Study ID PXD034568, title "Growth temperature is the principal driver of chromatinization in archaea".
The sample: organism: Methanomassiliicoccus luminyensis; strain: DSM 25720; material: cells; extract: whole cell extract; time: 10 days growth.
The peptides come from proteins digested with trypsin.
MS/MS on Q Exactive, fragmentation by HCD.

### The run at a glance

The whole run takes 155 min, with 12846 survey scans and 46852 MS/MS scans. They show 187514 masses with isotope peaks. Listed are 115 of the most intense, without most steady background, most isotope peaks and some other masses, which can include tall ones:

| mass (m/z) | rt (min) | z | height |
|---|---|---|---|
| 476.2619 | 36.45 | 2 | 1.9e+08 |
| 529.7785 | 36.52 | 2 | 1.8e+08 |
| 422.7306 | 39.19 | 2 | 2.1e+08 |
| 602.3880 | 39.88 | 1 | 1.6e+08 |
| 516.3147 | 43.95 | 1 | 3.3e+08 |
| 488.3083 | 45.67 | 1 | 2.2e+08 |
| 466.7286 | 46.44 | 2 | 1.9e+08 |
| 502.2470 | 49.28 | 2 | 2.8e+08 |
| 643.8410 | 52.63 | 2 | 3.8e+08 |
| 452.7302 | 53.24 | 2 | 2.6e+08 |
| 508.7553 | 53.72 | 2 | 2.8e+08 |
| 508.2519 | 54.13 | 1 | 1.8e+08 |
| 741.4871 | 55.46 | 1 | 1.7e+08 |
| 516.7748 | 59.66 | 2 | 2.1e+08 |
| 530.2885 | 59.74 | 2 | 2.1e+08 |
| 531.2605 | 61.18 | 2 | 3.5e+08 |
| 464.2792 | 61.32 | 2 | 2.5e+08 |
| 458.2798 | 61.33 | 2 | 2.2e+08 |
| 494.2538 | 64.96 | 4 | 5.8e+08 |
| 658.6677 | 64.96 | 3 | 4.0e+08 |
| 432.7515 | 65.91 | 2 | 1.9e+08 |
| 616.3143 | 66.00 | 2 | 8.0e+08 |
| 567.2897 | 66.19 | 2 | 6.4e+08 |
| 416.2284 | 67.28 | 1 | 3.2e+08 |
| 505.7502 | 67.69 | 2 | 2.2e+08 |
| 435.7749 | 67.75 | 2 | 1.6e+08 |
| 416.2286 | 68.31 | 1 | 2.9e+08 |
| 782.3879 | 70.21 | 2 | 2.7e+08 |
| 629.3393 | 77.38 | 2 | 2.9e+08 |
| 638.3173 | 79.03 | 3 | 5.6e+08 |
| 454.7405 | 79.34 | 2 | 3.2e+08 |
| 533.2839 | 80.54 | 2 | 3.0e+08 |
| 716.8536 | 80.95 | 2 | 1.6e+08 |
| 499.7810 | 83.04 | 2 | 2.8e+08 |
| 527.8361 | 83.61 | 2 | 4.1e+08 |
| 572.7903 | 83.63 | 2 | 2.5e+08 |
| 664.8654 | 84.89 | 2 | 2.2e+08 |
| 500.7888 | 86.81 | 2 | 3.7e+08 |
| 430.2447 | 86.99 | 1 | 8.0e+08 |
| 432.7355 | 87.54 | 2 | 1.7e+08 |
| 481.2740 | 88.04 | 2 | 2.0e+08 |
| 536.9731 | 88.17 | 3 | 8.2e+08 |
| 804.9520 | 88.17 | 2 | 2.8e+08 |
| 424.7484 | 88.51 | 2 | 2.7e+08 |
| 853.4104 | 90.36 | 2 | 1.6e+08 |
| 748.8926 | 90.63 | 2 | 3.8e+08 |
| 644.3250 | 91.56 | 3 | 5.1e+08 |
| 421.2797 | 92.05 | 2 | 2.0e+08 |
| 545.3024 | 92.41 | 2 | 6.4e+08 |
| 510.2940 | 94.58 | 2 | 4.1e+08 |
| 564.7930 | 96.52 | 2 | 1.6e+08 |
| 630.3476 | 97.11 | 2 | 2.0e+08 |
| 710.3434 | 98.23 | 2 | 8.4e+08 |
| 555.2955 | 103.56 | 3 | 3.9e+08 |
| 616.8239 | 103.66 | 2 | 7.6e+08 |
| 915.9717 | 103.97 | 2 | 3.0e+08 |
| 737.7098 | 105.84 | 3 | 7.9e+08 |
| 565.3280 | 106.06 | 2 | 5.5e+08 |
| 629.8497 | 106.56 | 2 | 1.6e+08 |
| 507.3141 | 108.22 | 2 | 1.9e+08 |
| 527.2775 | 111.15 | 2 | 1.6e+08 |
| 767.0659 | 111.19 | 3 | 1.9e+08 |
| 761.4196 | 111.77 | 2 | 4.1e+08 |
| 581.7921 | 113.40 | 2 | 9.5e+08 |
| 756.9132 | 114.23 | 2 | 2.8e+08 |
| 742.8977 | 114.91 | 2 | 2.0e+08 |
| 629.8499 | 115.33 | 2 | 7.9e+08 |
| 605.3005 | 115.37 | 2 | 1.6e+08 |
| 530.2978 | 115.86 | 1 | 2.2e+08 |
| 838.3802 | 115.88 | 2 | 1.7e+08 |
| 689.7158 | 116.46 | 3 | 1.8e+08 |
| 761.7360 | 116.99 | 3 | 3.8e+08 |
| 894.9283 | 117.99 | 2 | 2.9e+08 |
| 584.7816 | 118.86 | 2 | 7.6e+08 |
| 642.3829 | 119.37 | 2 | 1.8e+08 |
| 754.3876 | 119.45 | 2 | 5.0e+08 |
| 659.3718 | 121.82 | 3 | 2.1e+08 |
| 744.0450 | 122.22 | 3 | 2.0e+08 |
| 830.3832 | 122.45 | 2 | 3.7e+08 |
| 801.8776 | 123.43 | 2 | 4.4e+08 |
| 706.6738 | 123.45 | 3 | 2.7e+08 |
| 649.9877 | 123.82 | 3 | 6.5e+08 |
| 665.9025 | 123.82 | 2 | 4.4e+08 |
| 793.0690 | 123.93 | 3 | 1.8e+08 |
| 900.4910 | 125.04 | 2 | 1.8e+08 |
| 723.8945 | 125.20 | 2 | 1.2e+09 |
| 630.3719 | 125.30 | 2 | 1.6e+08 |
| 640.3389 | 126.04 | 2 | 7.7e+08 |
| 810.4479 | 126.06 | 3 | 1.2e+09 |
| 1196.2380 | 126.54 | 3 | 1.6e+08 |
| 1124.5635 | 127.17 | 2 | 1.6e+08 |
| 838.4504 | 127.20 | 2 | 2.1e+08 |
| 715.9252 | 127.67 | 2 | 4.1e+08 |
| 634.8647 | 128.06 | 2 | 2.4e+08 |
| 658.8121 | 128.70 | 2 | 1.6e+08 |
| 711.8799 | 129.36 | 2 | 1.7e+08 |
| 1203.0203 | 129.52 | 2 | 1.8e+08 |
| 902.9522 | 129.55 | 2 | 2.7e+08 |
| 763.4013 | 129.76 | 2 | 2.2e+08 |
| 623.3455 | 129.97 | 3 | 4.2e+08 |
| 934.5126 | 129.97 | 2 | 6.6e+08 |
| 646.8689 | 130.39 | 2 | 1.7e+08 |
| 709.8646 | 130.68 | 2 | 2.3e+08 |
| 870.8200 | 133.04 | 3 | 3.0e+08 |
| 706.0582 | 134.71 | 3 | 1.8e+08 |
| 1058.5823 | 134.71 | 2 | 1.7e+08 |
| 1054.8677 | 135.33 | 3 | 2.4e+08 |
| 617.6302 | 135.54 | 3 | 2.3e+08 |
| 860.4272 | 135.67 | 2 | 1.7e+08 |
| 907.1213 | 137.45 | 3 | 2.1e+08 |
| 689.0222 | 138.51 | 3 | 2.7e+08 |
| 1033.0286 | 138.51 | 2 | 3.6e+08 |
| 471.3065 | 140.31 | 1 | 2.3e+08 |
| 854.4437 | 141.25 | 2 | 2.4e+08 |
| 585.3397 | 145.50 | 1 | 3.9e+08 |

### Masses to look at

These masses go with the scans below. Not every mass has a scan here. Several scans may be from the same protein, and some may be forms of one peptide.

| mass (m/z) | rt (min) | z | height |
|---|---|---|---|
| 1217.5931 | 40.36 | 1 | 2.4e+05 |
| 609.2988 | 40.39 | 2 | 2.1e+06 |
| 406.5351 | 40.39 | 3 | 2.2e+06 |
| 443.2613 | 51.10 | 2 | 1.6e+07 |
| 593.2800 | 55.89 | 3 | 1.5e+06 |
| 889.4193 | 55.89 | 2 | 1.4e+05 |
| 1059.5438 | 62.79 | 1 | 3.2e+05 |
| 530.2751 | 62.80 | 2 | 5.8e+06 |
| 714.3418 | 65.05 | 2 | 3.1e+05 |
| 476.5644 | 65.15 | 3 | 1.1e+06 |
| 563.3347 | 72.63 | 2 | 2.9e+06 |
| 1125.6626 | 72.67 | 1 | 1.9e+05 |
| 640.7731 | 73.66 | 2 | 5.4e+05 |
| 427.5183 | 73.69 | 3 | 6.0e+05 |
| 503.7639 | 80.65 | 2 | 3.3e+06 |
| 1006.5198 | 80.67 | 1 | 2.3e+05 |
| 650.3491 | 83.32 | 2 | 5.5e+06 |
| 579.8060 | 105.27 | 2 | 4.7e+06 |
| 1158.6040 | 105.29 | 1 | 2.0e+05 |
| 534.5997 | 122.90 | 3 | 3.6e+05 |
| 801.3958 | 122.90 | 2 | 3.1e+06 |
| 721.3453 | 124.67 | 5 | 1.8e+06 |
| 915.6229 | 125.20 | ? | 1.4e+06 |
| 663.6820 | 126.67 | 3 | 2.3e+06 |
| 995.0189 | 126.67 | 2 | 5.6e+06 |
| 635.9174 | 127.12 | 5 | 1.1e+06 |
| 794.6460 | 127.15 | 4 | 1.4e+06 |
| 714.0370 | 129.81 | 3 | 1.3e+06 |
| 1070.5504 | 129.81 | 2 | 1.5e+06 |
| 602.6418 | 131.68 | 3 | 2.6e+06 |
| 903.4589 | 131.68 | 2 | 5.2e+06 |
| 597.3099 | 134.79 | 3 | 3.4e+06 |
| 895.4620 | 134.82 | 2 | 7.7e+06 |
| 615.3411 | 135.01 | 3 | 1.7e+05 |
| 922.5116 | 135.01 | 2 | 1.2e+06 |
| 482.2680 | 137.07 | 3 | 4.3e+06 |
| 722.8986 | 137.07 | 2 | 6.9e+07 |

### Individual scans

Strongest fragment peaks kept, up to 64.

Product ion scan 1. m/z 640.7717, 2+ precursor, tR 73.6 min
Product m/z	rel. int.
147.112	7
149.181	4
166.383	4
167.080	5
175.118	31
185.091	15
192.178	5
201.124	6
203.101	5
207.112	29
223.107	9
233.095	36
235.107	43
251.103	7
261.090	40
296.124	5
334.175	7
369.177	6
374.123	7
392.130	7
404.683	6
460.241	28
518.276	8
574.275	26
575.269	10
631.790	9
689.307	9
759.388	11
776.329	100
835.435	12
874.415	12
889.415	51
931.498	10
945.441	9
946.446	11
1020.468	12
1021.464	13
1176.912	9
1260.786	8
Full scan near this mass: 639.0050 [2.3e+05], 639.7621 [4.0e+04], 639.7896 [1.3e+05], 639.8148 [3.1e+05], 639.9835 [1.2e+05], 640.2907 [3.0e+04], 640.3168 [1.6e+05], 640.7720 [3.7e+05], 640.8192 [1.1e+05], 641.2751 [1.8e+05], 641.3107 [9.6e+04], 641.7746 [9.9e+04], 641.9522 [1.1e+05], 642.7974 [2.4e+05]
Assigned peaks: y1 +R at 175.118, y4 +FHD at 574.275, y5 +D at 689.307, y6 +S at 776.329, y7 +I at 889.415, y8 +M at 1020.468, b2 +EM at 261.090, b3 +M at 392.130, b3-H2O at 374.123, a2 at 233.095, IS internal at 201.124, y8 isotope at 1021.464
ID: EMMISDFHDR, probability 0.99
Source protein: Serine hydroxymethyltransferase (glyA, R9T640, Methanomassiliicoccus intestinalis)

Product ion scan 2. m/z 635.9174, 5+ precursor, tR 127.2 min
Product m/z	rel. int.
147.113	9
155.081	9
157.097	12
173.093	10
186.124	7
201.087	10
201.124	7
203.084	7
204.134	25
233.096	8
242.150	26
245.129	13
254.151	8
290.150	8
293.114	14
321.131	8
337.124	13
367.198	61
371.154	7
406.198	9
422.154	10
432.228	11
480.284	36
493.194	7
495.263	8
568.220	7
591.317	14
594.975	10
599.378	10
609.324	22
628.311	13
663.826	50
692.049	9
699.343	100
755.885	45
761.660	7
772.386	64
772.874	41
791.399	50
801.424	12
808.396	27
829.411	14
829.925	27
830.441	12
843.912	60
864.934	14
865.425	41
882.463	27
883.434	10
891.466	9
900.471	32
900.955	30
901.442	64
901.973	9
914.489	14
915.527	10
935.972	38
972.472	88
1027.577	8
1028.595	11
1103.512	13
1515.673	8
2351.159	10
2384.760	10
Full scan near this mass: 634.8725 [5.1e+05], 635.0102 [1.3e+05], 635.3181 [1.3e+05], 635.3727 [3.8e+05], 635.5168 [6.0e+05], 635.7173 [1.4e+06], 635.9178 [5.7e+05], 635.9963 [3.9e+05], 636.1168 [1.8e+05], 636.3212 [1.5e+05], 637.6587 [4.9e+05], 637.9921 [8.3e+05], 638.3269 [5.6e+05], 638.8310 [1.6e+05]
Assigned peaks: y1 +K at 147.113, y2 +G at 204.134, y3 +Y at 367.198, y4 +I at 480.284, y5 +E at 609.324, y6 +Y at 772.386, y7 +E at 901.442, y8 +A at 972.472, y9 +M at 1103.512, b3 +AAF at 290.150, b15^2 at 772.874, b16^2 +A at 808.396, b17^2 +A at 843.912, b19^2 +LA at 935.972, y2-H2O at 186.124, y5-H2O at 591.317, PG internal at 155.081, GV internal at 157.097, AE-CO internal at 173.093, AE internal at 201.087, VT internal at 201.124, AM internal at 203.084, TM internal at 233.096, FP internal at 245.129, PGV internal at 254.151, EY internal at 293.114, YEI internal at 406.198, EYE internal at 422.154, AEYE internal at 493.194
ID: AAFPGVTSSHHLHAMAALAVTMAEYEIYGK with an M+2 precursor, probability 0.99
Source protein: Serine hydroxymethyltransferase (glyA, R9T640, Methanomassiliicoccus intestinalis)

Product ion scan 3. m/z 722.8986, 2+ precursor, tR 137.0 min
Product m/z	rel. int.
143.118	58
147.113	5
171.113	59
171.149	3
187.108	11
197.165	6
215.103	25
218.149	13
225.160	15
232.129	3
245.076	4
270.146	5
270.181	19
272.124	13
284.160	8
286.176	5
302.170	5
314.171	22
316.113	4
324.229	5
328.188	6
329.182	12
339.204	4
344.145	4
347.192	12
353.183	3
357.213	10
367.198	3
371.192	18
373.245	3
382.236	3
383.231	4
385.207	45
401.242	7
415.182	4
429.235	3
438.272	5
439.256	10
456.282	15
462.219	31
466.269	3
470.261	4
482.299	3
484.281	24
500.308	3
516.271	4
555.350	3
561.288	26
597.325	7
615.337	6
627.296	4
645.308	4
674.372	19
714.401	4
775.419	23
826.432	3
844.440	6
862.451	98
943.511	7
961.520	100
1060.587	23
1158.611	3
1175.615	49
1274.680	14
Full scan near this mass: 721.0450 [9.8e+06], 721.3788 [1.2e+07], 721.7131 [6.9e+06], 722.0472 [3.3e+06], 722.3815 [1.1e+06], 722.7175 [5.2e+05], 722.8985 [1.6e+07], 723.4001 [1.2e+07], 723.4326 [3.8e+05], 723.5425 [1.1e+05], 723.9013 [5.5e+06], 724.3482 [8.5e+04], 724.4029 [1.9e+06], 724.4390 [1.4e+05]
Assigned peaks: y1 +K at 147.113, y2 +A at 218.149, y3 +E at 347.192, y4 +D at 462.219, y5 +V at 561.288, y6 +L at 674.372, y7 +T at 775.419, y8 +S at 862.451, y9 +V at 961.520, y10 +V at 1060.587, y11 +D at 1175.615, y12 +V at 1274.680, b2 +GI at 171.113, b3 +V at 270.181, b4 +D at 385.207, b5 +V at 484.281, y3-H2O at 329.182, y8-H2O at 844.440, y9-H2O at 943.511, b4-H2O at 367.198, b5-H2O at 466.269, a2 at 143.118, a4 at 357.213, a5 at 456.282, VS internal at 187.108, VD internal at 215.103, DE internal at 245.076, STL-H2O internal at 284.160, VVS internal at 286.176, STL internal at 302.170, VDV internal at 314.171, DEA internal at 316.113, IVD internal at 328.188, VDE internal at 344.145, VSTL internal at 401.242, VDEA internal at 415.182, TLVD internal at 429.235
ID: GIVDVVSTLVDEAK, probability 0.99
Source protein: DNA polymerase sliding clamp (pcn, R9TC77, Methanomassiliicoccus intestinalis)

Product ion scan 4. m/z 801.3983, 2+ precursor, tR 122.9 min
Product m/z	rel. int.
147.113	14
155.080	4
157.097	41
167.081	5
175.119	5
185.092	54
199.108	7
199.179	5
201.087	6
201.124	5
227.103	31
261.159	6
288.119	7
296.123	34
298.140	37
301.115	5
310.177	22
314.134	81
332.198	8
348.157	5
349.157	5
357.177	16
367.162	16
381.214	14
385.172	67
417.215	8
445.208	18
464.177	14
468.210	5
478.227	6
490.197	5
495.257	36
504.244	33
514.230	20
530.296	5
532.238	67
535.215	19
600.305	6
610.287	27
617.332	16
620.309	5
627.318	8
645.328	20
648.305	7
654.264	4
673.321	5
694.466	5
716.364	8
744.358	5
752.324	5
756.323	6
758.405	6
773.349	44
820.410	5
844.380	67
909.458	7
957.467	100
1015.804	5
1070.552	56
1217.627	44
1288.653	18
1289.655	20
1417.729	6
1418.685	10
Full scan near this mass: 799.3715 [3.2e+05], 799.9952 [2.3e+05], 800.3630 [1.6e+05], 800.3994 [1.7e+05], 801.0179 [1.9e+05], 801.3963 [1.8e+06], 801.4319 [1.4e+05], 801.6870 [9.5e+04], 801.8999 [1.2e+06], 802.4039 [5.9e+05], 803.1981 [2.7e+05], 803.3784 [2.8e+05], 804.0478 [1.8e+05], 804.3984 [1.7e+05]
Assigned peaks: y1 +K at 147.113, y2 +Y at 310.177, y3 +A at 381.214, y4 +N at 495.257, y5 +D at 610.287, y6 +Y at 773.349, y7 +A at 844.380, y8 +L at 957.467, y9 +I at 1070.552, y10 +F at 1217.627, y11 +A at 1288.653, b2 +SP at 185.092, b3 +E at 314.134, b4 +A at 385.172, b5 +F at 532.238, b6 +I at 645.328, b7 +L at 758.405, y4-NH3 at 478.227, y6-NH3 at 756.323, y10-H2O^2 at 600.305, b2-H2O at 167.081, b3-H2O at 296.123, b4-H2O at 367.162, b5-H2O at 514.230, b6-H2O at 627.318, a2 at 157.097, a4 at 357.177, a5 at 504.244, a6 at 617.332, PE-CO internal at 199.108, EA internal at 201.087, PE internal at 227.103, FI internal at 261.159, PEA internal at 298.140, DNA internal at 301.115, AFI internal at 332.198, EAF internal at 348.157, PEAF internal at 445.208, AYDN internal at 464.177, y11 isotope at 1289.655
ID: SPEAFILAYDNAYK, probability 0.99
Source protein: Methanol:corrinoid methyltransferase (MMINT_05920, R9T8H8, Methanomassiliicoccus intestinalis)

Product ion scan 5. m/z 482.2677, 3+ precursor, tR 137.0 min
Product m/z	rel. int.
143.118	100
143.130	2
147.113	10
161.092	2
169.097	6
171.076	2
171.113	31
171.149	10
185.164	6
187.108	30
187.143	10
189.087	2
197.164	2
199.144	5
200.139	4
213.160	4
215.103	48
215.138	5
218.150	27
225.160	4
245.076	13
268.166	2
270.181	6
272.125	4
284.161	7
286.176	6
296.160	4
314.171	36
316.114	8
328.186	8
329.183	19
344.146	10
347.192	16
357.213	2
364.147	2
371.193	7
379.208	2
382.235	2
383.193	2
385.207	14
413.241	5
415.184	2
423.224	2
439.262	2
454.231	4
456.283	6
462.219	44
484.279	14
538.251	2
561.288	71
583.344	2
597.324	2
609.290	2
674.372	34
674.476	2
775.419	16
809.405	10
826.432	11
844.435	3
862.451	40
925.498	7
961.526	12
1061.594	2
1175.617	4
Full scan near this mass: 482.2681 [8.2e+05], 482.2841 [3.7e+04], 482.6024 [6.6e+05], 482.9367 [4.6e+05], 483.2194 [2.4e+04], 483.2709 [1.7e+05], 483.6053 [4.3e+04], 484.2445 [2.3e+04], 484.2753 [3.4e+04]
The same neutral mass as scan 3, in a different charge state and at about the same time. The peaks in common include that scan's y3, y4, y5, y6, y7, y8, y9 and y11.
Assigned peaks: y1 +K at 147.113, y2 +A at 218.150, y3 +E at 347.192, y4 +D at 462.219, y5 +V at 561.288, y6 +L at 674.372, y7 +T at 775.419, y8 +S at 862.451, y9 +V at 961.526, y11 +DV at 1175.617, b2 +GI at 171.113, b3 +V at 270.181, b4 +D at 385.207, b5 +V at 484.279, b6 +V at 583.344, y2-H2O at 200.139, y3-H2O at 329.183, y7-H2O^2 at 379.208, y8-H2O at 844.435, a2 at 143.118, a4 at 357.213, a5 at 456.283, ST-CO internal at 161.092, VS-H2O internal at 169.097, ST-H2O internal at 171.076, VV-CO internal at 171.149, IV-CO internal at 185.164, VS internal at 187.108, TL-CO internal at 187.143, ST internal at 189.087, VV internal at 199.144, IV internal at 213.160, VD internal at 215.103, TL internal at 215.138, DE internal at 245.076, VVS-H2O internal at 268.166, VVS internal at 286.176, VDV internal at 314.171, DEA internal at 316.114, IVD internal at 328.186, VDE internal at 344.146, VDVV internal at 413.241, VDEA internal at 415.184
ID: GIVDVVSTLVDEAK, probability 0.99
Source protein: DNA polymerase sliding clamp (pcn, R9TC77, Methanomassiliicoccus intestinalis)

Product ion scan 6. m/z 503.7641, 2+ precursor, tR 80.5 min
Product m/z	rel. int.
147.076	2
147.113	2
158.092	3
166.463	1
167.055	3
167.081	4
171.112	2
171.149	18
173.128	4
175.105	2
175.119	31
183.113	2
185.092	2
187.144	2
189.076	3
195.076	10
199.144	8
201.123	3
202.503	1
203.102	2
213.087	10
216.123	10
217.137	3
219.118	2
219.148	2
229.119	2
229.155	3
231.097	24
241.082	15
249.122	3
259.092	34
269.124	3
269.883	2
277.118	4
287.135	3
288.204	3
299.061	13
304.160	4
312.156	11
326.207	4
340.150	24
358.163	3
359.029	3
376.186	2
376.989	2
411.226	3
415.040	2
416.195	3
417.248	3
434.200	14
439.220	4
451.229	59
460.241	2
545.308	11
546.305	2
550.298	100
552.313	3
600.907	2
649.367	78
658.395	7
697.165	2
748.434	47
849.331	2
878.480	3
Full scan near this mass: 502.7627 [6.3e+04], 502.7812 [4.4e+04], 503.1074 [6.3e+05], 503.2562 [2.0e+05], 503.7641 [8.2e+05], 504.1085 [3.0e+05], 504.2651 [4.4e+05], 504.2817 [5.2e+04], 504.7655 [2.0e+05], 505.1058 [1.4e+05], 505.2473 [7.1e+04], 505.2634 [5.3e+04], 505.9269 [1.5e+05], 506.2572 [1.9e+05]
Assigned peaks: y1 +R at 175.119, y2 +E at 304.160, y3 +F at 451.229, y4 +V at 550.298, y5 +V at 649.367, y6 +V at 748.434, b2 +EE at 259.092, b3 +V at 358.163, y1-NH3 at 158.092, y2-NH3 at 287.135, y3-NH3 at 434.200, b2-H2O at 241.082, b3-H2O at 340.150, b4-H2O at 439.220, a2 at 231.097, VV-CO internal at 171.149, VV internal at 199.144, EV-CO internal at 201.123, EV internal at 229.119, FE-CO internal at 249.122, FE internal at 277.118, VFE internal at 376.186
ID: EEVVVFER, probability 0.98
Source protein: LonB like ATP-ase no protease domain protein (MMINT_11660, R9TAR8, Methanomassiliicoccus intestinalis)

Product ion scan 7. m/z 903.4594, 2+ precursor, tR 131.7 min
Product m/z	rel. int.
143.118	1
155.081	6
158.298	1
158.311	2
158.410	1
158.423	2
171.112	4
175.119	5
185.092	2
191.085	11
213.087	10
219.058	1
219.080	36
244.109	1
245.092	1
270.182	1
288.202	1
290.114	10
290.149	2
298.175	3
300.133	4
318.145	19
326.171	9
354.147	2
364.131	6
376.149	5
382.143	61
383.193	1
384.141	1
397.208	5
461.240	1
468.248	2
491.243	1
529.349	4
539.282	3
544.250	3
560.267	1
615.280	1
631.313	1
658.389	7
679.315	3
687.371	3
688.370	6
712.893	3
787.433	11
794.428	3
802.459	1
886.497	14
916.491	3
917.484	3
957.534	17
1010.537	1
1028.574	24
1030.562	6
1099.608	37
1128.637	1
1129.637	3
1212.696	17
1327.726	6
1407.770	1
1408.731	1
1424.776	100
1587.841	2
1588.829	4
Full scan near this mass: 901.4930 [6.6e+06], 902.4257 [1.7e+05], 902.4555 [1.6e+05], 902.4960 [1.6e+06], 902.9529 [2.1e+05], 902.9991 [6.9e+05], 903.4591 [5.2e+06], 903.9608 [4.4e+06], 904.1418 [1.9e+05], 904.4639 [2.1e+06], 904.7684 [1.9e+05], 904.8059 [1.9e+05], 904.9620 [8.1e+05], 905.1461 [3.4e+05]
Assigned peaks: none made
ID: not identified

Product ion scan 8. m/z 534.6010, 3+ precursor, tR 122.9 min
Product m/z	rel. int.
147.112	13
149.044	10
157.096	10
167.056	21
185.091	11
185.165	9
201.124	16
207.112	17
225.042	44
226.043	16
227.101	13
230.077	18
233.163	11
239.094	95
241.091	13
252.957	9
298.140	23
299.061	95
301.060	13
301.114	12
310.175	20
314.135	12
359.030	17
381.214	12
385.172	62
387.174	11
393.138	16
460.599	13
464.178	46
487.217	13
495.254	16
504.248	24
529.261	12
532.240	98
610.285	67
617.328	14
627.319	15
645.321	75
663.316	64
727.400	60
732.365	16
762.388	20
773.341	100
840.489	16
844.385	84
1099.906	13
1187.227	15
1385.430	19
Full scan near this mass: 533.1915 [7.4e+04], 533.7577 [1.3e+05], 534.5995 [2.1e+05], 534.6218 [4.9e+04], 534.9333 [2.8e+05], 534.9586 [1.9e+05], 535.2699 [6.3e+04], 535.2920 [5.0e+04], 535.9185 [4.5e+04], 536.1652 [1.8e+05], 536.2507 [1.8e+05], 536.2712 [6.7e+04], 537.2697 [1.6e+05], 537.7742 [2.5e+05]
Same neutral mass as scan 4, in a different charge state and at about the same time. Shared peaks include that scan's b6, y1, y2, y3, y4, y5, y6 and y7.
Assigned peaks: y1 +K at 147.112, y2 +Y at 310.175, y3 +A at 381.214, y4 +N at 495.254, y5 +D at 610.285, y6 +Y at 773.341, y6^2 at 387.174, y7 +A at 844.385, b2 +SP at 185.091, b3 +E at 314.135, b4 +A at 385.172, b5 +F at 532.240, b6 +I at 645.321, b6-H2O at 627.319, a2 at 157.096, a5 at 504.248, a6 at 617.328, PE internal at 227.101, DN internal at 230.077, PEA internal at 298.140, DNA internal at 301.114, YDN internal at 393.138, AYDN internal at 464.178
ID: SPEAFILAYDNAYK, probability 0.99
Source protein: Methanol:corrinoid methyltransferase (MMINT_05920, R9T8H8, Methanomassiliicoccus intestinalis)

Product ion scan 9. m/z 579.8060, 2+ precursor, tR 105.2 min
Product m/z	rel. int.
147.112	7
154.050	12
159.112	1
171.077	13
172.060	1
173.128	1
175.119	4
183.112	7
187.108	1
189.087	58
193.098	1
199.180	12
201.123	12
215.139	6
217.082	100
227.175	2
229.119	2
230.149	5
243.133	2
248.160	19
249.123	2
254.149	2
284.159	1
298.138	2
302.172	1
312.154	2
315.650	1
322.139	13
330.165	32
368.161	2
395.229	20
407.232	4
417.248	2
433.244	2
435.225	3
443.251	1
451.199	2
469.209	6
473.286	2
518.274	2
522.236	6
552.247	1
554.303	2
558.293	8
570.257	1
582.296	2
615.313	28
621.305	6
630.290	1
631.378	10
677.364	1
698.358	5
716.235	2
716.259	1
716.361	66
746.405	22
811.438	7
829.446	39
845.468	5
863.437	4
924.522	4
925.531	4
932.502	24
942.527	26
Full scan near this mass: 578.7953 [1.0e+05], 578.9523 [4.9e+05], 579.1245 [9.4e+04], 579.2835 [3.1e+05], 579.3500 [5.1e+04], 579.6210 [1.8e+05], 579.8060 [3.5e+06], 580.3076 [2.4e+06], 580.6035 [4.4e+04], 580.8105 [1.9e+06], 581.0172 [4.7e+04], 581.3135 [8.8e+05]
Assigned peaks: y1 +K at 147.112, y2 +T at 248.160, y3 +F at 395.229, y4 +Y at 558.293, y5 +G at 615.313, y6 +T at 716.361, y7 +L at 829.446, y8 +L at 942.527, b2 +SE at 217.082, b3 +L at 330.165, b4 +L at 443.251, y2-H2O at 230.149, y6-H2O at 698.358, y7-H2O at 811.438, y8-H2O at 924.522, b3-H2O at 312.154, a2 at 189.087, a3 at 302.172, LL-CO internal at 199.180, LT internal at 215.139, LL internal at 227.175, EL internal at 243.133, FT internal at 249.123, TGY internal at 322.139, GYF internal at 368.161, LTGY internal at 435.225, TGYF internal at 469.209, y8-H2O isotope at 925.531
ID: SELLTGYFTK, probability 0.99
Source protein: NH(3)-dependent NAD(+) synthetase (nadE, R9T7W7, Methanomassiliicoccus intestinalis)

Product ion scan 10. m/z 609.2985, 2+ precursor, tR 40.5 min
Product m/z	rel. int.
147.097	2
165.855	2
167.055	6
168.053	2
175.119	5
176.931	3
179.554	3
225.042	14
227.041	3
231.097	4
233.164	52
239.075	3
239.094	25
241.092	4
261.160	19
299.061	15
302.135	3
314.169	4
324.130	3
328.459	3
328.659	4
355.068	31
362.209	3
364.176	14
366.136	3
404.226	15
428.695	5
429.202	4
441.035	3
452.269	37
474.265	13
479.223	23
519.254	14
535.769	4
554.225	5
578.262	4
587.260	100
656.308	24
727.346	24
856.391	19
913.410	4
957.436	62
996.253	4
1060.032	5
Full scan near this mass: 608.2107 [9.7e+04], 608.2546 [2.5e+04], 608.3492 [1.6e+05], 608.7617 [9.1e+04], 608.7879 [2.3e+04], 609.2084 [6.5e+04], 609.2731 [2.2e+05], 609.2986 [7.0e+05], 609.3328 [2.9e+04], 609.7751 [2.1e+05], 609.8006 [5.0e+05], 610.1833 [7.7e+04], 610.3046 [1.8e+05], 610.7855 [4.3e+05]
Assigned peaks: y1 +R at 175.119, y3 +QT at 404.226, y4 +D at 519.254, y5 +H at 656.308, y5^2 at 328.659, y6 +A at 727.346, y6^2 at 364.176, y7 +E at 856.391, y7^2 at 428.695, y8 +T at 957.436, y8^2 at 479.223, y9^2 +I at 535.769, b2 +FI at 261.160, b3 +T at 362.209, a2 at 233.164, TE internal at 231.097, TEA internal at 302.135, AHD internal at 324.130
ID: FITEAHDQTR, probability 0.99
Source protein: Isoleucine--tRNA ligase (ileS, R9T7E6, Methanomassiliicoccus intestinalis)

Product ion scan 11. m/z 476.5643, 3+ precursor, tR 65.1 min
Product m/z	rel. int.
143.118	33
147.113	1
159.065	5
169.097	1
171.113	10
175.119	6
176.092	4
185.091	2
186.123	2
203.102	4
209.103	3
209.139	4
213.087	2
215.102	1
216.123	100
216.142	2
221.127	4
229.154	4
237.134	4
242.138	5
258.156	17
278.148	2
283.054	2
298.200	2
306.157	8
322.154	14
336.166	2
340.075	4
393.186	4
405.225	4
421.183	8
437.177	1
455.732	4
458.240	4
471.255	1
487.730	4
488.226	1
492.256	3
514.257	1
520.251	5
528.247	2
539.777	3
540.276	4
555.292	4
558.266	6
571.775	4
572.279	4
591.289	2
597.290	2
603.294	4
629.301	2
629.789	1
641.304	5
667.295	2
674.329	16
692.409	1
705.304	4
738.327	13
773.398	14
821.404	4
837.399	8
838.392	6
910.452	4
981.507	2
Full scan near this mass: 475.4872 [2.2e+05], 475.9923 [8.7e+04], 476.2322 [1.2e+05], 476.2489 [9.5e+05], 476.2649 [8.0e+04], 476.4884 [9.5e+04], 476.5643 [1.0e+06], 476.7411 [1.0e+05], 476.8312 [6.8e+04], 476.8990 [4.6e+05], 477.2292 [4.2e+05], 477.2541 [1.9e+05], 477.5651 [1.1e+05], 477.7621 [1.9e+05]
Assigned peaks: y1 +R at 175.119, y2 +M at 306.157, y3 +D at 421.183, y4 +V at 520.251, y5 +M[Oxidation] at 667.295, y6 +A at 738.327, y7 +V at 837.399, y8^2 +H at 487.730, y10^2 +PA at 571.775, y11^2 +D at 629.301, b2 +AV at 171.113, b6 at 591.289, y5-CH4SO at 603.294, y6-CH4SO at 674.329, y7-CH4SO at 773.398, y8-CH4SO at 910.452, y8-CH4SO^2 at 455.732, y10-CH4SO^2 at 539.777, y11-CH4SO^2 at 597.290, a2 at 143.118, PAHV internal at 405.225, y10-CH4SO^2 isotope at 540.276, y10^2 isotope at 572.279
ID: AVDPAHVAM[Oxidation]VDMR, probability 0.95
Source protein: DNA polymerase sliding clamp (pcn, R9TC77, Methanomassiliicoccus intestinalis)

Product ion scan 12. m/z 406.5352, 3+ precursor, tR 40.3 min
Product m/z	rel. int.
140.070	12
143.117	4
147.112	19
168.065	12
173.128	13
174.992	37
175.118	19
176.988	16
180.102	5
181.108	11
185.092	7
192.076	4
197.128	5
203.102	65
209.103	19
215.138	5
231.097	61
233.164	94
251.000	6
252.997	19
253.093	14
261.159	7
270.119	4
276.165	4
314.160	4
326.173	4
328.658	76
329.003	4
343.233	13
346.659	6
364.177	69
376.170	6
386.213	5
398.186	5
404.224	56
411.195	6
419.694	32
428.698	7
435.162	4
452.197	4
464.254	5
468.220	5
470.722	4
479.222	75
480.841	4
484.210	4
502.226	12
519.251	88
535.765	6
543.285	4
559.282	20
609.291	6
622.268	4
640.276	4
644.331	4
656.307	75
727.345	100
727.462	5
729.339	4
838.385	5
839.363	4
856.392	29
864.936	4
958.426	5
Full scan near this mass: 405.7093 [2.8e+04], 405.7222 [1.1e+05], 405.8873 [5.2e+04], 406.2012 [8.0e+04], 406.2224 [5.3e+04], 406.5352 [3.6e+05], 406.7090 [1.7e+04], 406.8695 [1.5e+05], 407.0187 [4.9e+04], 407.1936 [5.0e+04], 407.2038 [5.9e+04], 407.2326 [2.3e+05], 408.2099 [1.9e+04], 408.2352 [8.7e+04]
The same neutral mass as scan 10, in a different charge state and at about the same time. Recurring here: scan 10's y5, y5^2, y6, y6^2, y7, y7^2, y8^2 and y9^2.
Assigned peaks: y1 +R at 175.118, y2 +T at 276.165, y3 +Q at 404.224, y4 +D at 519.251, y5 +H at 656.307, y5^2 at 328.658, y6 +A at 727.345, y6^2 at 364.177, y7 +E at 856.392, y7^2 at 428.698, y8^2 +T at 479.222, y9^2 +I at 535.765, b2 +FI at 261.159, y3-H2O at 386.213, y4-NH3 at 502.226, y7-H2O at 838.385, y7-NH3 at 839.363, y7-H2O^2 at 419.694, a2 at 233.164, AH-CO internal at 181.108, IT-H2O internal at 197.128, TE-CO internal at 203.102, AH internal at 209.103, IT internal at 215.138, TE internal at 231.097, HD internal at 253.093
ID: FITEAHDQTR, probability 0.99
Source protein: Isoleucine--tRNA ligase (ileS, R9T7E6, Methanomassiliicoccus intestinalis)

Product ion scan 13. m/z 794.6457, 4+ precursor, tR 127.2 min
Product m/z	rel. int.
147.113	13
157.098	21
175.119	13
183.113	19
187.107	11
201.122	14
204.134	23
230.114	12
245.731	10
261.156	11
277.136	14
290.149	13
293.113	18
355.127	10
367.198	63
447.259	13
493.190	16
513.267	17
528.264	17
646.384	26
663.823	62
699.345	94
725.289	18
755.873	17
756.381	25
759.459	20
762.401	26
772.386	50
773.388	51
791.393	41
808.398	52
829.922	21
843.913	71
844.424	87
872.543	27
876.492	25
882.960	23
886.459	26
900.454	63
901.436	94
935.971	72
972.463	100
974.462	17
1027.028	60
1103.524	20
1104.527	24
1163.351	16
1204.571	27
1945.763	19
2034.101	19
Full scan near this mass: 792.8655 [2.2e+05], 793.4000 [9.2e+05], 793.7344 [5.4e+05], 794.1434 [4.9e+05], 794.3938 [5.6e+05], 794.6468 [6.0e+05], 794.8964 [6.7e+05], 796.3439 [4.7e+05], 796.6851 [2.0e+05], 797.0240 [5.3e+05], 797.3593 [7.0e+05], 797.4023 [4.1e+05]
Assigned peaks: y1 +K at 147.113, y2 +G at 204.134, y3 +Y at 367.198, y6 +YEI at 772.386, y7 +E at 901.436, y8 +A at 972.463, y9 +M at 1103.524, y10 +T at 1204.571, b3 +AAF at 290.149, b16^2 at 808.398, b17^2 +A at 843.913, b18^2 +L at 900.454, b19^2 +A at 935.971, y2-NH3 at 187.107, b21-H2O^2 at 1027.028, GV internal at 157.098, VT-H2O internal at 183.113, VT internal at 201.122, EY internal at 293.113, AEYE internal at 493.190, y6 isotope at 773.388, y9 isotope at 1104.527
ID: AAFPGVTSSHHLHAMAALAVTMAEYEIYGK with an M+2 precursor, probability 0.90
Source protein: Serine hydroxymethyltransferase (glyA, R9T640, Methanomassiliicoccus intestinalis)

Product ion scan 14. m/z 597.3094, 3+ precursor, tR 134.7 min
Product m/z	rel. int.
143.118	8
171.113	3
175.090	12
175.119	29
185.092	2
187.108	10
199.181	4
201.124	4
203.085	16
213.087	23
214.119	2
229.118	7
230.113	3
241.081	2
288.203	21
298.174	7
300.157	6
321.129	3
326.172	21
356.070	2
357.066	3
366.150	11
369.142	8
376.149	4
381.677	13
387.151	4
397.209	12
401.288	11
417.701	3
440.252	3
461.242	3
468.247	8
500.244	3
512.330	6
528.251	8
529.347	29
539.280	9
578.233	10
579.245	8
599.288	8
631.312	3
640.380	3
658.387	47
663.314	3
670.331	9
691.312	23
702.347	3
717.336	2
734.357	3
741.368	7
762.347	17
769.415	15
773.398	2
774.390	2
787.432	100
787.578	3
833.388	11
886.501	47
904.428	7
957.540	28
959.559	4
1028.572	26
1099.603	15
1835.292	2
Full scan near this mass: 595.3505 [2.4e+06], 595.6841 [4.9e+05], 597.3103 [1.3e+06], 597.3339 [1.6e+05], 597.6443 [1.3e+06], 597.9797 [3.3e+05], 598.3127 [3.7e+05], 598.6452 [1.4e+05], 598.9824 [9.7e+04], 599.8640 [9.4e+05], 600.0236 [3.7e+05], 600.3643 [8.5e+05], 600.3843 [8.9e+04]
Assigned peaks: none made
ID: unknown

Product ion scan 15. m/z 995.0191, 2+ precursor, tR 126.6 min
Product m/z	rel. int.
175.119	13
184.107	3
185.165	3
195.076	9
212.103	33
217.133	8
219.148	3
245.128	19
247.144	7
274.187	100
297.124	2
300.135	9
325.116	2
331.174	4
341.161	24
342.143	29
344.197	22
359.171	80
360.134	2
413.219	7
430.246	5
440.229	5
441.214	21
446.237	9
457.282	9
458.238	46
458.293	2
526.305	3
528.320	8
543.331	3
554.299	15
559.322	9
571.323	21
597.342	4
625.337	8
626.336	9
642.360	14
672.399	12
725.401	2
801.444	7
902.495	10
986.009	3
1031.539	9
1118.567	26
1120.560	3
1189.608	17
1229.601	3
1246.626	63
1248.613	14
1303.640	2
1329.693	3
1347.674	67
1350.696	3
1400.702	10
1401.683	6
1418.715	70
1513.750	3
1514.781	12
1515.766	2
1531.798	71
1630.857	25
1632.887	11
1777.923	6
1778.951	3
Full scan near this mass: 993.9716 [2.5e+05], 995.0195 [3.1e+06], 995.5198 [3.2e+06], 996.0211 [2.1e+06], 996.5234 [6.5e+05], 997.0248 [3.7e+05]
Assigned peaks: y1 +R at 175.119, y2 +V at 274.187, y4 +GD at 446.237, y5 +L at 559.322, y6 +I at 672.399, y7 +E at 801.444, y8 +T at 902.495, y9 +E at 1031.539, y10 +S at 1118.567, y11 +A at 1189.608, y12 +G at 1246.626, y13 +T at 1347.674, y14 +A at 1418.715, y15 +L at 1531.798, y16 +V at 1630.857, y17 +F at 1777.923, b2 +NP at 212.103, b3 +F at 359.171, b4 +V at 458.238, b5 +L at 571.323, b6 +A at 642.360, y12-NH3 at 1229.601, y14-H2O at 1400.702, y14-NH3 at 1401.683, y15-NH3 at 1514.781, b2-NH3 at 195.076, b3-H2O at 341.161, b3-NH3 at 342.143, b4-H2O at 440.229, b4-NH3 at 441.214, b5-NH3 at 554.299, b6-NH3 at 625.337, b7-H2O at 725.401, a2 at 184.107, a3 at 331.174, a4 at 430.246, a5 at 543.331, precursor-H2O^2 at 986.009, PF-CO internal at 217.133, FV-CO internal at 219.148, PF internal at 245.128, FV internal at 247.144, PFV internal at 344.197, PFVL internal at 457.282, PFVLA internal at 528.320
ID: NPFVLATGASETEILGDVR, probability 0.98
Source protein: LonB like ATP-ase no protease domain protein (MMINT_11660, R9TAR8, Methanomassiliicoccus intestinalis)

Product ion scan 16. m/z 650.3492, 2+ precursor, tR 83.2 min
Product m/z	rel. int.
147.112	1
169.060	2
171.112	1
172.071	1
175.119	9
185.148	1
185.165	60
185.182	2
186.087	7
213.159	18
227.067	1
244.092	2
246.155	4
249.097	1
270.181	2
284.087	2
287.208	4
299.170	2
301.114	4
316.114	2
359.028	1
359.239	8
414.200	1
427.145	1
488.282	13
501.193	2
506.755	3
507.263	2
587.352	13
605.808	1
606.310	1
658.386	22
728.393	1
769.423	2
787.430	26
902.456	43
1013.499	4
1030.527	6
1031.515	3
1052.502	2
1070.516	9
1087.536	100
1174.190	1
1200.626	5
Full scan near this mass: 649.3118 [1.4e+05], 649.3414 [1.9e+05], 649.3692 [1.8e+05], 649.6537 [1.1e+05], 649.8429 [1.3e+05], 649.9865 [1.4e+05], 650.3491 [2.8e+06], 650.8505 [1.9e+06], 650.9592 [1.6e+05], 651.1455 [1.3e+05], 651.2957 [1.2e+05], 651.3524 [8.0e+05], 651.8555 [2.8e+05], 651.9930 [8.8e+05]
Assigned peaks: y1 +R at 175.119, y2 +A at 246.155, y3 +L at 359.239, y4 +E at 488.282, y5 +V at 587.352, y6 +A at 658.386, y7 +E at 787.430, y8 +D at 902.456, y10 +GQ at 1087.536, y11 +I at 1200.626, b2 +VI at 213.159, b3 +G at 270.181, y7-H2O at 769.423, y9-H2O^2 at 506.755, y10-NH3 at 1070.516, a2 at 185.165, IG internal at 171.112, GQ internal at 186.087, QD internal at 244.092, IGQ internal at 299.170, GQD internal at 301.114, DEA internal at 316.114, IGQD internal at 414.200
ID: VIGQDEAVELAR, probability 0.99
Source protein: LonB like ATP-ase no protease domain protein (MMINT_11660, R9TAR8, Methanomassiliicoccus intestinalis)

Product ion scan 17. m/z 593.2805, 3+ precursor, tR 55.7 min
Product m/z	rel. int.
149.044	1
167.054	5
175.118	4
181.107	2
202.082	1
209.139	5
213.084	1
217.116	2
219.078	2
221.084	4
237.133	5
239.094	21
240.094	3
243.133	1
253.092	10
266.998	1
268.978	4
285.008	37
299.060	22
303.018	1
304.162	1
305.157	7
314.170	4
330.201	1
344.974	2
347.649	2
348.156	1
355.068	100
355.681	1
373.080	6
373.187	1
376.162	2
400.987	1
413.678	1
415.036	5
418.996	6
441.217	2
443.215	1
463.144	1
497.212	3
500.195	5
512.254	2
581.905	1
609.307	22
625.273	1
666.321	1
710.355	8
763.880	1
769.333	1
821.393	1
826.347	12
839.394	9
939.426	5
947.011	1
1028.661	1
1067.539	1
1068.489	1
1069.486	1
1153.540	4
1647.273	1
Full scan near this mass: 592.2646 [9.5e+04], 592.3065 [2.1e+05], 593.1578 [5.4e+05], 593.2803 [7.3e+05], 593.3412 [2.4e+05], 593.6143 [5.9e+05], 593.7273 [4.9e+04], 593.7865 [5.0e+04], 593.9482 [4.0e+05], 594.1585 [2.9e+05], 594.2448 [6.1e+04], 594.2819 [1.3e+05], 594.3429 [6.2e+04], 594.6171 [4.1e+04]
Assigned peaks: y1 +R at 175.118, y2 +E at 304.162, y3 +H at 441.217, y4 +A at 512.254, y5 +P at 609.307, y5^2 at 305.157, y6 +T at 710.355, y6^2 at 355.681, y7 +E at 839.394, y11 at 1153.540, b2 +HD at 253.092, b4 +PF at 497.212, b5 +Q at 625.273, b7 +SG at 769.333, b8 +G at 826.347, b8^2 at 413.678, b9 +L at 939.426, y7-H2O at 821.393, b6-H2O^2 at 347.649, b7-H2O^2 at 376.162, SGG internal at 202.082, PFQ internal at 373.187
ID: HDPFQSGGLETPAHER, probability 0.99
Source protein: Archaeal Lon protease (MMINT_15280, R9T805, Methanomassiliicoccus intestinalis)

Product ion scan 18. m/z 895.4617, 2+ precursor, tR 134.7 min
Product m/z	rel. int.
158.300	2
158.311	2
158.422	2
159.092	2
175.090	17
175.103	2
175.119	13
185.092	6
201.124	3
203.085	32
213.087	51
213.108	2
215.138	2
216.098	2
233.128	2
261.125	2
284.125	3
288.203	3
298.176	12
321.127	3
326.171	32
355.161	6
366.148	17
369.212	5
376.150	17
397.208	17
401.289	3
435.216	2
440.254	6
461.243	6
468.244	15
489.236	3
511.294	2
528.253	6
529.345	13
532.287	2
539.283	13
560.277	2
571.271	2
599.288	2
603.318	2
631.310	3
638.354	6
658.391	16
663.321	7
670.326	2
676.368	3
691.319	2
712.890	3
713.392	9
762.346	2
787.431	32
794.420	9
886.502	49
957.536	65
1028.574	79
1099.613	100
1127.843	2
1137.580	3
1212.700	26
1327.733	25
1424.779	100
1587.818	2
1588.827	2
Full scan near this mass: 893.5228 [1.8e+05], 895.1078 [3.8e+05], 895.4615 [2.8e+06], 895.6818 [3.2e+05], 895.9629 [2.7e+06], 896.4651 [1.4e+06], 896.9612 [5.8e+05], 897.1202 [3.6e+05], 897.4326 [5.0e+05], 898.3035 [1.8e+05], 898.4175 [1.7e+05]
Assigned peaks: none made
ID: no reliable match

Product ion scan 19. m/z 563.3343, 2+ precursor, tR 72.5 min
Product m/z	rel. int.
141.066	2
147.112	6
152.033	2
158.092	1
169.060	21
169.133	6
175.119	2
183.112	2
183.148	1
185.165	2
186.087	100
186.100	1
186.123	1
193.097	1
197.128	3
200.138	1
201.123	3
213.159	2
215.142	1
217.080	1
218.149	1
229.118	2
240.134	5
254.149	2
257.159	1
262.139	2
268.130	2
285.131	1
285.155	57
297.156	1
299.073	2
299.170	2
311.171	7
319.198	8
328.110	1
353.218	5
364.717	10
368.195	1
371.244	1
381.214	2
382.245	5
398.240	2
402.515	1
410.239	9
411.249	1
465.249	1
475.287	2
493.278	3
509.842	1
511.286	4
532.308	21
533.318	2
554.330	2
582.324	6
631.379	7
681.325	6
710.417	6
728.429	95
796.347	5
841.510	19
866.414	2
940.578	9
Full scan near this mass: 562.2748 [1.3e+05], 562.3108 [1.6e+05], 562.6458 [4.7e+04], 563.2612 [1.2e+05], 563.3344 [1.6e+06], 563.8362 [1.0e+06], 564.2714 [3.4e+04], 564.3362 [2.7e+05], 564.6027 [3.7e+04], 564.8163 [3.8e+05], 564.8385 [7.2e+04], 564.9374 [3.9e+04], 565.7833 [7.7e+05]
Assigned peaks: y1 +K at 147.112, y2 +A at 218.149, y3 +T at 319.198, y5 +GV at 475.287, y6 +G at 532.308, y7 +V at 631.379, y8 +P at 728.429, y8^2 at 364.717, y9 +L at 841.510, y10 +V at 940.578, b2 +GQ at 186.087, b3 +V at 285.155, b4 +L at 398.240, y2-H2O at 200.138, y2-NH3 at 201.123, y8-H2O at 710.417, b2-NH3 at 169.060, b3-NH3 at 268.130, b4-NH3 at 381.214, a2 at 158.092, a3 at 257.159, precursor-H2O^2 at 554.330, PV-CO internal at 169.133, VL-CO internal at 185.165, PV internal at 197.128, VL internal at 213.159, PVG internal at 254.149, PVGG internal at 311.171, PVGGV internal at 410.239, PVGGVT internal at 511.286
ID: GQVLPVGGVTAK, probability 0.99
Source protein: Archaeal Lon protease (MMINT_15280, R9T805, Methanomassiliicoccus intestinalis)

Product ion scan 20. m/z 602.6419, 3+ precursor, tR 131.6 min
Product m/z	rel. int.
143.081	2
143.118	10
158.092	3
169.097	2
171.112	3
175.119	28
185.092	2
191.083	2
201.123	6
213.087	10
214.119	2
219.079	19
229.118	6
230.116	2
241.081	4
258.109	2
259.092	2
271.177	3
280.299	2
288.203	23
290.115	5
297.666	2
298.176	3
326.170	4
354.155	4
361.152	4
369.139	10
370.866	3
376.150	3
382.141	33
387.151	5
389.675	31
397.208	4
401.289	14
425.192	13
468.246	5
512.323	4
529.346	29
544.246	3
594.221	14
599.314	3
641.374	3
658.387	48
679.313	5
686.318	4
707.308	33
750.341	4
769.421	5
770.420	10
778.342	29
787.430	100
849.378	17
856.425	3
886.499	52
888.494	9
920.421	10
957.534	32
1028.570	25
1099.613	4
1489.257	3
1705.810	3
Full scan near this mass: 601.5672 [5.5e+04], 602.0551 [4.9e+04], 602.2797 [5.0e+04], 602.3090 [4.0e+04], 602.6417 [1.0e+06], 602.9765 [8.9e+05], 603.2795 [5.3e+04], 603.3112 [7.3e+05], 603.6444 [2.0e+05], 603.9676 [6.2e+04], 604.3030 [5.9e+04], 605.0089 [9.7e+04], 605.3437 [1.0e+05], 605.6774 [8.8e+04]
Assigned peaks: none made
ID: unidentified

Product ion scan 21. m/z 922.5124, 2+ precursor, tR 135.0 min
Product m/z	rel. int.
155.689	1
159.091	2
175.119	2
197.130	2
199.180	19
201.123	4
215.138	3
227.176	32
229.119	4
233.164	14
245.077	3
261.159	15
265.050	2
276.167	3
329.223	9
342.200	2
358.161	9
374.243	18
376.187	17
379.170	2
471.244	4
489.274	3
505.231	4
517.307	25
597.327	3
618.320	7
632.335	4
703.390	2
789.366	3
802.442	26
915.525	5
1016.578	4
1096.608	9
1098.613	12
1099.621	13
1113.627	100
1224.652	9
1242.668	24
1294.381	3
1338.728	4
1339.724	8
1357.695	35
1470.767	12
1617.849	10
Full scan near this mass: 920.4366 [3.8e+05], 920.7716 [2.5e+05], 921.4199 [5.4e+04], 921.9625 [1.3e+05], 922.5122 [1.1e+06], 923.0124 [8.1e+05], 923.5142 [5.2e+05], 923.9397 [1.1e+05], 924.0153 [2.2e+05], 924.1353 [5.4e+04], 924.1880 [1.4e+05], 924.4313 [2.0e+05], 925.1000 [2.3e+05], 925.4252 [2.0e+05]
Assigned peaks: y1 +R at 175.119, y2 +T at 276.167, y4 +IQ at 517.307, y5 +D at 632.335, y7 +GL at 802.442, y8 +L at 915.525, y9 +T at 1016.578, y10 +P at 1113.627, y11 +E at 1242.668, y12 +D at 1357.695, y13 +L at 1470.767, y14 +F at 1617.849, b2 +IL at 227.176, b3 +F at 374.243, y10-NH3 at 1096.608, y11-H2O at 1224.652, a2 at 199.180, TL-H2O internal at 197.130, LD-CO internal at 201.123, TL internal at 215.138, LD internal at 229.119, LF-CO internal at 233.164, DE internal at 245.077, LF internal at 261.159, LDI internal at 342.200, LDE internal at 358.161, FLD internal at 376.187, LFLD internal at 489.274, FLDE internal at 505.231, PTLGLD internal at 597.327
ID: ILFLDEPTLGLDIQTR, probability 0.99
Source protein: Daunorubicin resistance ABC transporter ATPase (MMINT_17190, R9T8I0, Methanomassiliicoccus intestinalis)

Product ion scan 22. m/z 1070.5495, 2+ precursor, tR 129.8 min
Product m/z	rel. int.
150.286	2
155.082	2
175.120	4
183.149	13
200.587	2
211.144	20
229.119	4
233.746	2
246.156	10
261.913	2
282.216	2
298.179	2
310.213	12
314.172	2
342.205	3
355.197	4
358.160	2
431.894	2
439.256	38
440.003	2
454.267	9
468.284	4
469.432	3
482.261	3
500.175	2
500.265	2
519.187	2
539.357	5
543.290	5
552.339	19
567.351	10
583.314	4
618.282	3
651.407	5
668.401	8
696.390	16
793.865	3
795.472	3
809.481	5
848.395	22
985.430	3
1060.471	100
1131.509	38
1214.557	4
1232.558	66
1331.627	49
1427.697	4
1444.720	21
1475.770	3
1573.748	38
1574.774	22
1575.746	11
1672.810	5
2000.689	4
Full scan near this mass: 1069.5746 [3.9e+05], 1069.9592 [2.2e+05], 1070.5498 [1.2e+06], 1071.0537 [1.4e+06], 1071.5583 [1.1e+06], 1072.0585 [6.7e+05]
Assigned peaks: y1 +R at 175.120, y2 +A at 246.156, y5 +PAE at 543.290, y8 +MSS at 848.395, y10 +PD at 1060.471, y11 +A at 1131.509, y12 +T at 1232.558, y13 +V at 1331.627, y14 +I at 1444.720, y15 +E at 1573.748, y16 +V at 1672.810, b4 at 355.197, b5 +L at 468.284, b6 +V at 567.351, b7 +E at 696.390, b8 +I at 809.481, y12-H2O at 1214.557, y14-NH3 at 1427.697, a6 at 539.357, a7 at 668.401, IP-CO internal at 183.149, IP internal at 211.144, VE internal at 229.119, PLV internal at 310.213, LVE internal at 342.205, PLVE internal at 439.256, PLVEI internal at 552.339, PLVEIV internal at 651.407
ID: SGIPLVEIVTAPDMSSPAEAR, probability 0.99
Source protein: Aspartyl/glutamyl-tRNA(Asn/Gln) amidotransferase subunit B (gatB, R9T8U1, Methanomassiliicoccus intestinalis)

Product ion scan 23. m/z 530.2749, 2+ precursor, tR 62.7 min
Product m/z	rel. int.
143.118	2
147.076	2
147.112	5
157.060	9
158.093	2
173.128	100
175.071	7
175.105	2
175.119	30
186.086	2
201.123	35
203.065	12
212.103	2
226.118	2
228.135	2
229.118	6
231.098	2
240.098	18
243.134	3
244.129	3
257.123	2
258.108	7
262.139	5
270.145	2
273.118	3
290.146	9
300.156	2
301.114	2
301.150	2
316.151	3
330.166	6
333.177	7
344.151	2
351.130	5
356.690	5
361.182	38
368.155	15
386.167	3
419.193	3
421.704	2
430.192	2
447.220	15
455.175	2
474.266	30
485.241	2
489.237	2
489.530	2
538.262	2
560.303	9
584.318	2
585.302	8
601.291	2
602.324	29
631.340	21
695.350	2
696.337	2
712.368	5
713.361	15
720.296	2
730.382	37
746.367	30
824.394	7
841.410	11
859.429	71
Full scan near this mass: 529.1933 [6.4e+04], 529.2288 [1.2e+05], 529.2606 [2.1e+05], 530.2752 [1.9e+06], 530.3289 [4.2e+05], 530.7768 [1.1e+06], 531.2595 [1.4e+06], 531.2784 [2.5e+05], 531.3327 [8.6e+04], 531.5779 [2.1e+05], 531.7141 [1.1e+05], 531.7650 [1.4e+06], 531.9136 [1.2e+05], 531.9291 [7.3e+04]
Assigned peaks: y1 +R at 175.119, y2 +D at 290.146, y3 +A at 361.182, y4 +I at 474.266, y5 +Q at 602.324, y6 +Q at 730.382, y7 +E at 859.429, b2 +SL at 201.123, b3 +E at 330.166, y1-NH3 at 158.093, y2-NH3 at 273.118, y5-H2O at 584.318, y5-NH3 at 585.302, y6-H2O at 712.368, y6-NH3 at 713.361, y6-H2O^2 at 356.690, y7-H2O at 841.410, y7-NH3^2 at 421.704, a2 at 173.128, EQ-H2O internal at 240.098, LE internal at 243.134, QQ internal at 257.123, EQ internal at 258.108, IAD internal at 300.156, EQQ-H2O internal at 368.155, EQQ internal at 386.167
ID: SLEQQIADR, probability 0.99
Source protein: Archaeal Lon protease (MMINT_15280, R9T805, Methanomassiliicoccus intestinalis)

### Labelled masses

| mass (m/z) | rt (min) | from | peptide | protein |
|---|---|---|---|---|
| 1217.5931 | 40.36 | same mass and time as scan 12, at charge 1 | FITEAHDQTR | ileS |
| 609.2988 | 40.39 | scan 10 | FITEAHDQTR | ileS |
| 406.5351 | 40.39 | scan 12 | FITEAHDQTR | ileS |
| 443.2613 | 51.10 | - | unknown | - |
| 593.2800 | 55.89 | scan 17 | HDPFQSGGLETPAHER | Archaeal Lon protease (R9T805) |
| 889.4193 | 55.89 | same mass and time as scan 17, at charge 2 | HDPFQSGGLETPAHER | Archaeal Lon protease (R9T805) |
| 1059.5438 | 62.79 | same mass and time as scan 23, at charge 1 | SLEQQIADR | Archaeal Lon protease (R9T805) |
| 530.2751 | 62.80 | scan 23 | SLEQQIADR | Archaeal Lon protease (R9T805) |
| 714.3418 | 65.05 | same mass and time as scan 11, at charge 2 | AVDPAHVAM[Oxidation]VDMR | pcn |
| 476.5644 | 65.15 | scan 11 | AVDPAHVAM[Oxidation]VDMR | pcn |
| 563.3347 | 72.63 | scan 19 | GQVLPVGGVTAK | Archaeal Lon protease (R9T805) |
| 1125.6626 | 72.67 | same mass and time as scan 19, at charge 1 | GQVLPVGGVTAK | Archaeal Lon protease (R9T805) |
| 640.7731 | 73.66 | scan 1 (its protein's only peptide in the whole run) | EMMISDFHDR | glyA (rests on one peptide) |
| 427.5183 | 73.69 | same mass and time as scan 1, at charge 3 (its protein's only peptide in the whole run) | EMMISDFHDR | glyA (rests on one peptide) |
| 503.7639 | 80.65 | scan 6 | EEVVVFER | LonB like ATP-ase no protease domain protein (R9TAR8) |
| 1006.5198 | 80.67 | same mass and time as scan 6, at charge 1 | EEVVVFER | LonB like ATP-ase no protease domain protein (R9TAR8) |
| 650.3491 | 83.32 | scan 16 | VIGQDEAVELAR | LonB like ATP-ase no protease domain protein (R9TAR8) |
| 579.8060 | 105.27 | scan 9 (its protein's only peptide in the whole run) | SELLTGYFTK | nadE (rests on one peptide) |
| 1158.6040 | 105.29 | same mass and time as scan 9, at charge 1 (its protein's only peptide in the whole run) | SELLTGYFTK | nadE (rests on one peptide) |
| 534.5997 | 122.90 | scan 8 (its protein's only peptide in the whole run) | SPEAFILAYDNAYK | Methanol:corrinoid methyltransferase (R9T8H8) (rests on one peptide) |
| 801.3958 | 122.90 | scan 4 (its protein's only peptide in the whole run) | SPEAFILAYDNAYK | Methanol:corrinoid methyltransferase (R9T8H8) (rests on one peptide) |
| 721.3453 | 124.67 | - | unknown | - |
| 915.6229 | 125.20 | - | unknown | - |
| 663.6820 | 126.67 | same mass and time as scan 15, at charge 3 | NPFVLATGASETEILGDVR | LonB like ATP-ase no protease domain protein (R9TAR8) |
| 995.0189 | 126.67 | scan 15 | NPFVLATGASETEILGDVR | LonB like ATP-ase no protease domain protein (R9TAR8) |
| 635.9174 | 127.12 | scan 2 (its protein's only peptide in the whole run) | AAFPGVTSSHHLHAMAALAVTMAEYEIYGK with an M+2 precursor | glyA (rests on one peptide) |
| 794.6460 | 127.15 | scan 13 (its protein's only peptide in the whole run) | AAFPGVTSSHHLHAMAALAVTMAEYEIYGK with an M+2 precursor | glyA (rests on one peptide) |
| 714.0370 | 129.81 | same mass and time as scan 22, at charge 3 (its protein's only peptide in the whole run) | SGIPLVEIVTAPDMSSPAEAR | gatB (rests on one peptide) |
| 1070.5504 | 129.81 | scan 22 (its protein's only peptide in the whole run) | SGIPLVEIVTAPDMSSPAEAR | gatB (rests on one peptide) |
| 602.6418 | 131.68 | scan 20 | unknown | - |
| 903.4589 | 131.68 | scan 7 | unknown | - |
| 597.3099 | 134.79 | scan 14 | unknown | - |
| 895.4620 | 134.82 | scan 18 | unknown | - |
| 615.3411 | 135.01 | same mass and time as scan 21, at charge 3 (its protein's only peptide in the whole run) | ILFLDEPTLGLDIQTR | Daunorubicin resistance ABC transporter ATPase (R9T8I0) (rests on one peptide) |
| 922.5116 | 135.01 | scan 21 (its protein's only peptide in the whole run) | ILFLDEPTLGLDIQTR | Daunorubicin resistance ABC transporter ATPase (R9T8I0) (rests on one peptide) |
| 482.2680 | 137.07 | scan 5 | GIVDVVSTLVDEAK | pcn |
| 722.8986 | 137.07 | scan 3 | GIVDVVSTLVDEAK | pcn |

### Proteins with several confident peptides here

- Scans 1, 2 and 13: 2 peptides of Serine hydroxymethyltransferase (glyA, R9T640, Methanomassiliicoccus intestinalis). These scans cover residues 38-47 and 250-279 of its 425 residues.
- Scans 3, 5 and 11: 2 peptides of DNA polymerase sliding clamp (pcn, R9TC77, Methanomassiliicoccus intestinalis). These scans cover residues 13-26 and 38-50 of its 245 residues.
- Scans 6, 15 and 16: 3 peptides of LonB like ATP-ase no protease domain protein (MMINT_11660, R9TAR8, Methanomassiliicoccus intestinalis). These scans cover residues 32-43, 201-208 and 242-260 of its 510 residues.
- Scans 17, 19 and 23: 3 peptides of Archaeal Lon protease (MMINT_15280, R9T805, Methanomassiliicoccus intestinalis). These scans cover residues 215-230, 416-424 and 563-574 of its 659 residues.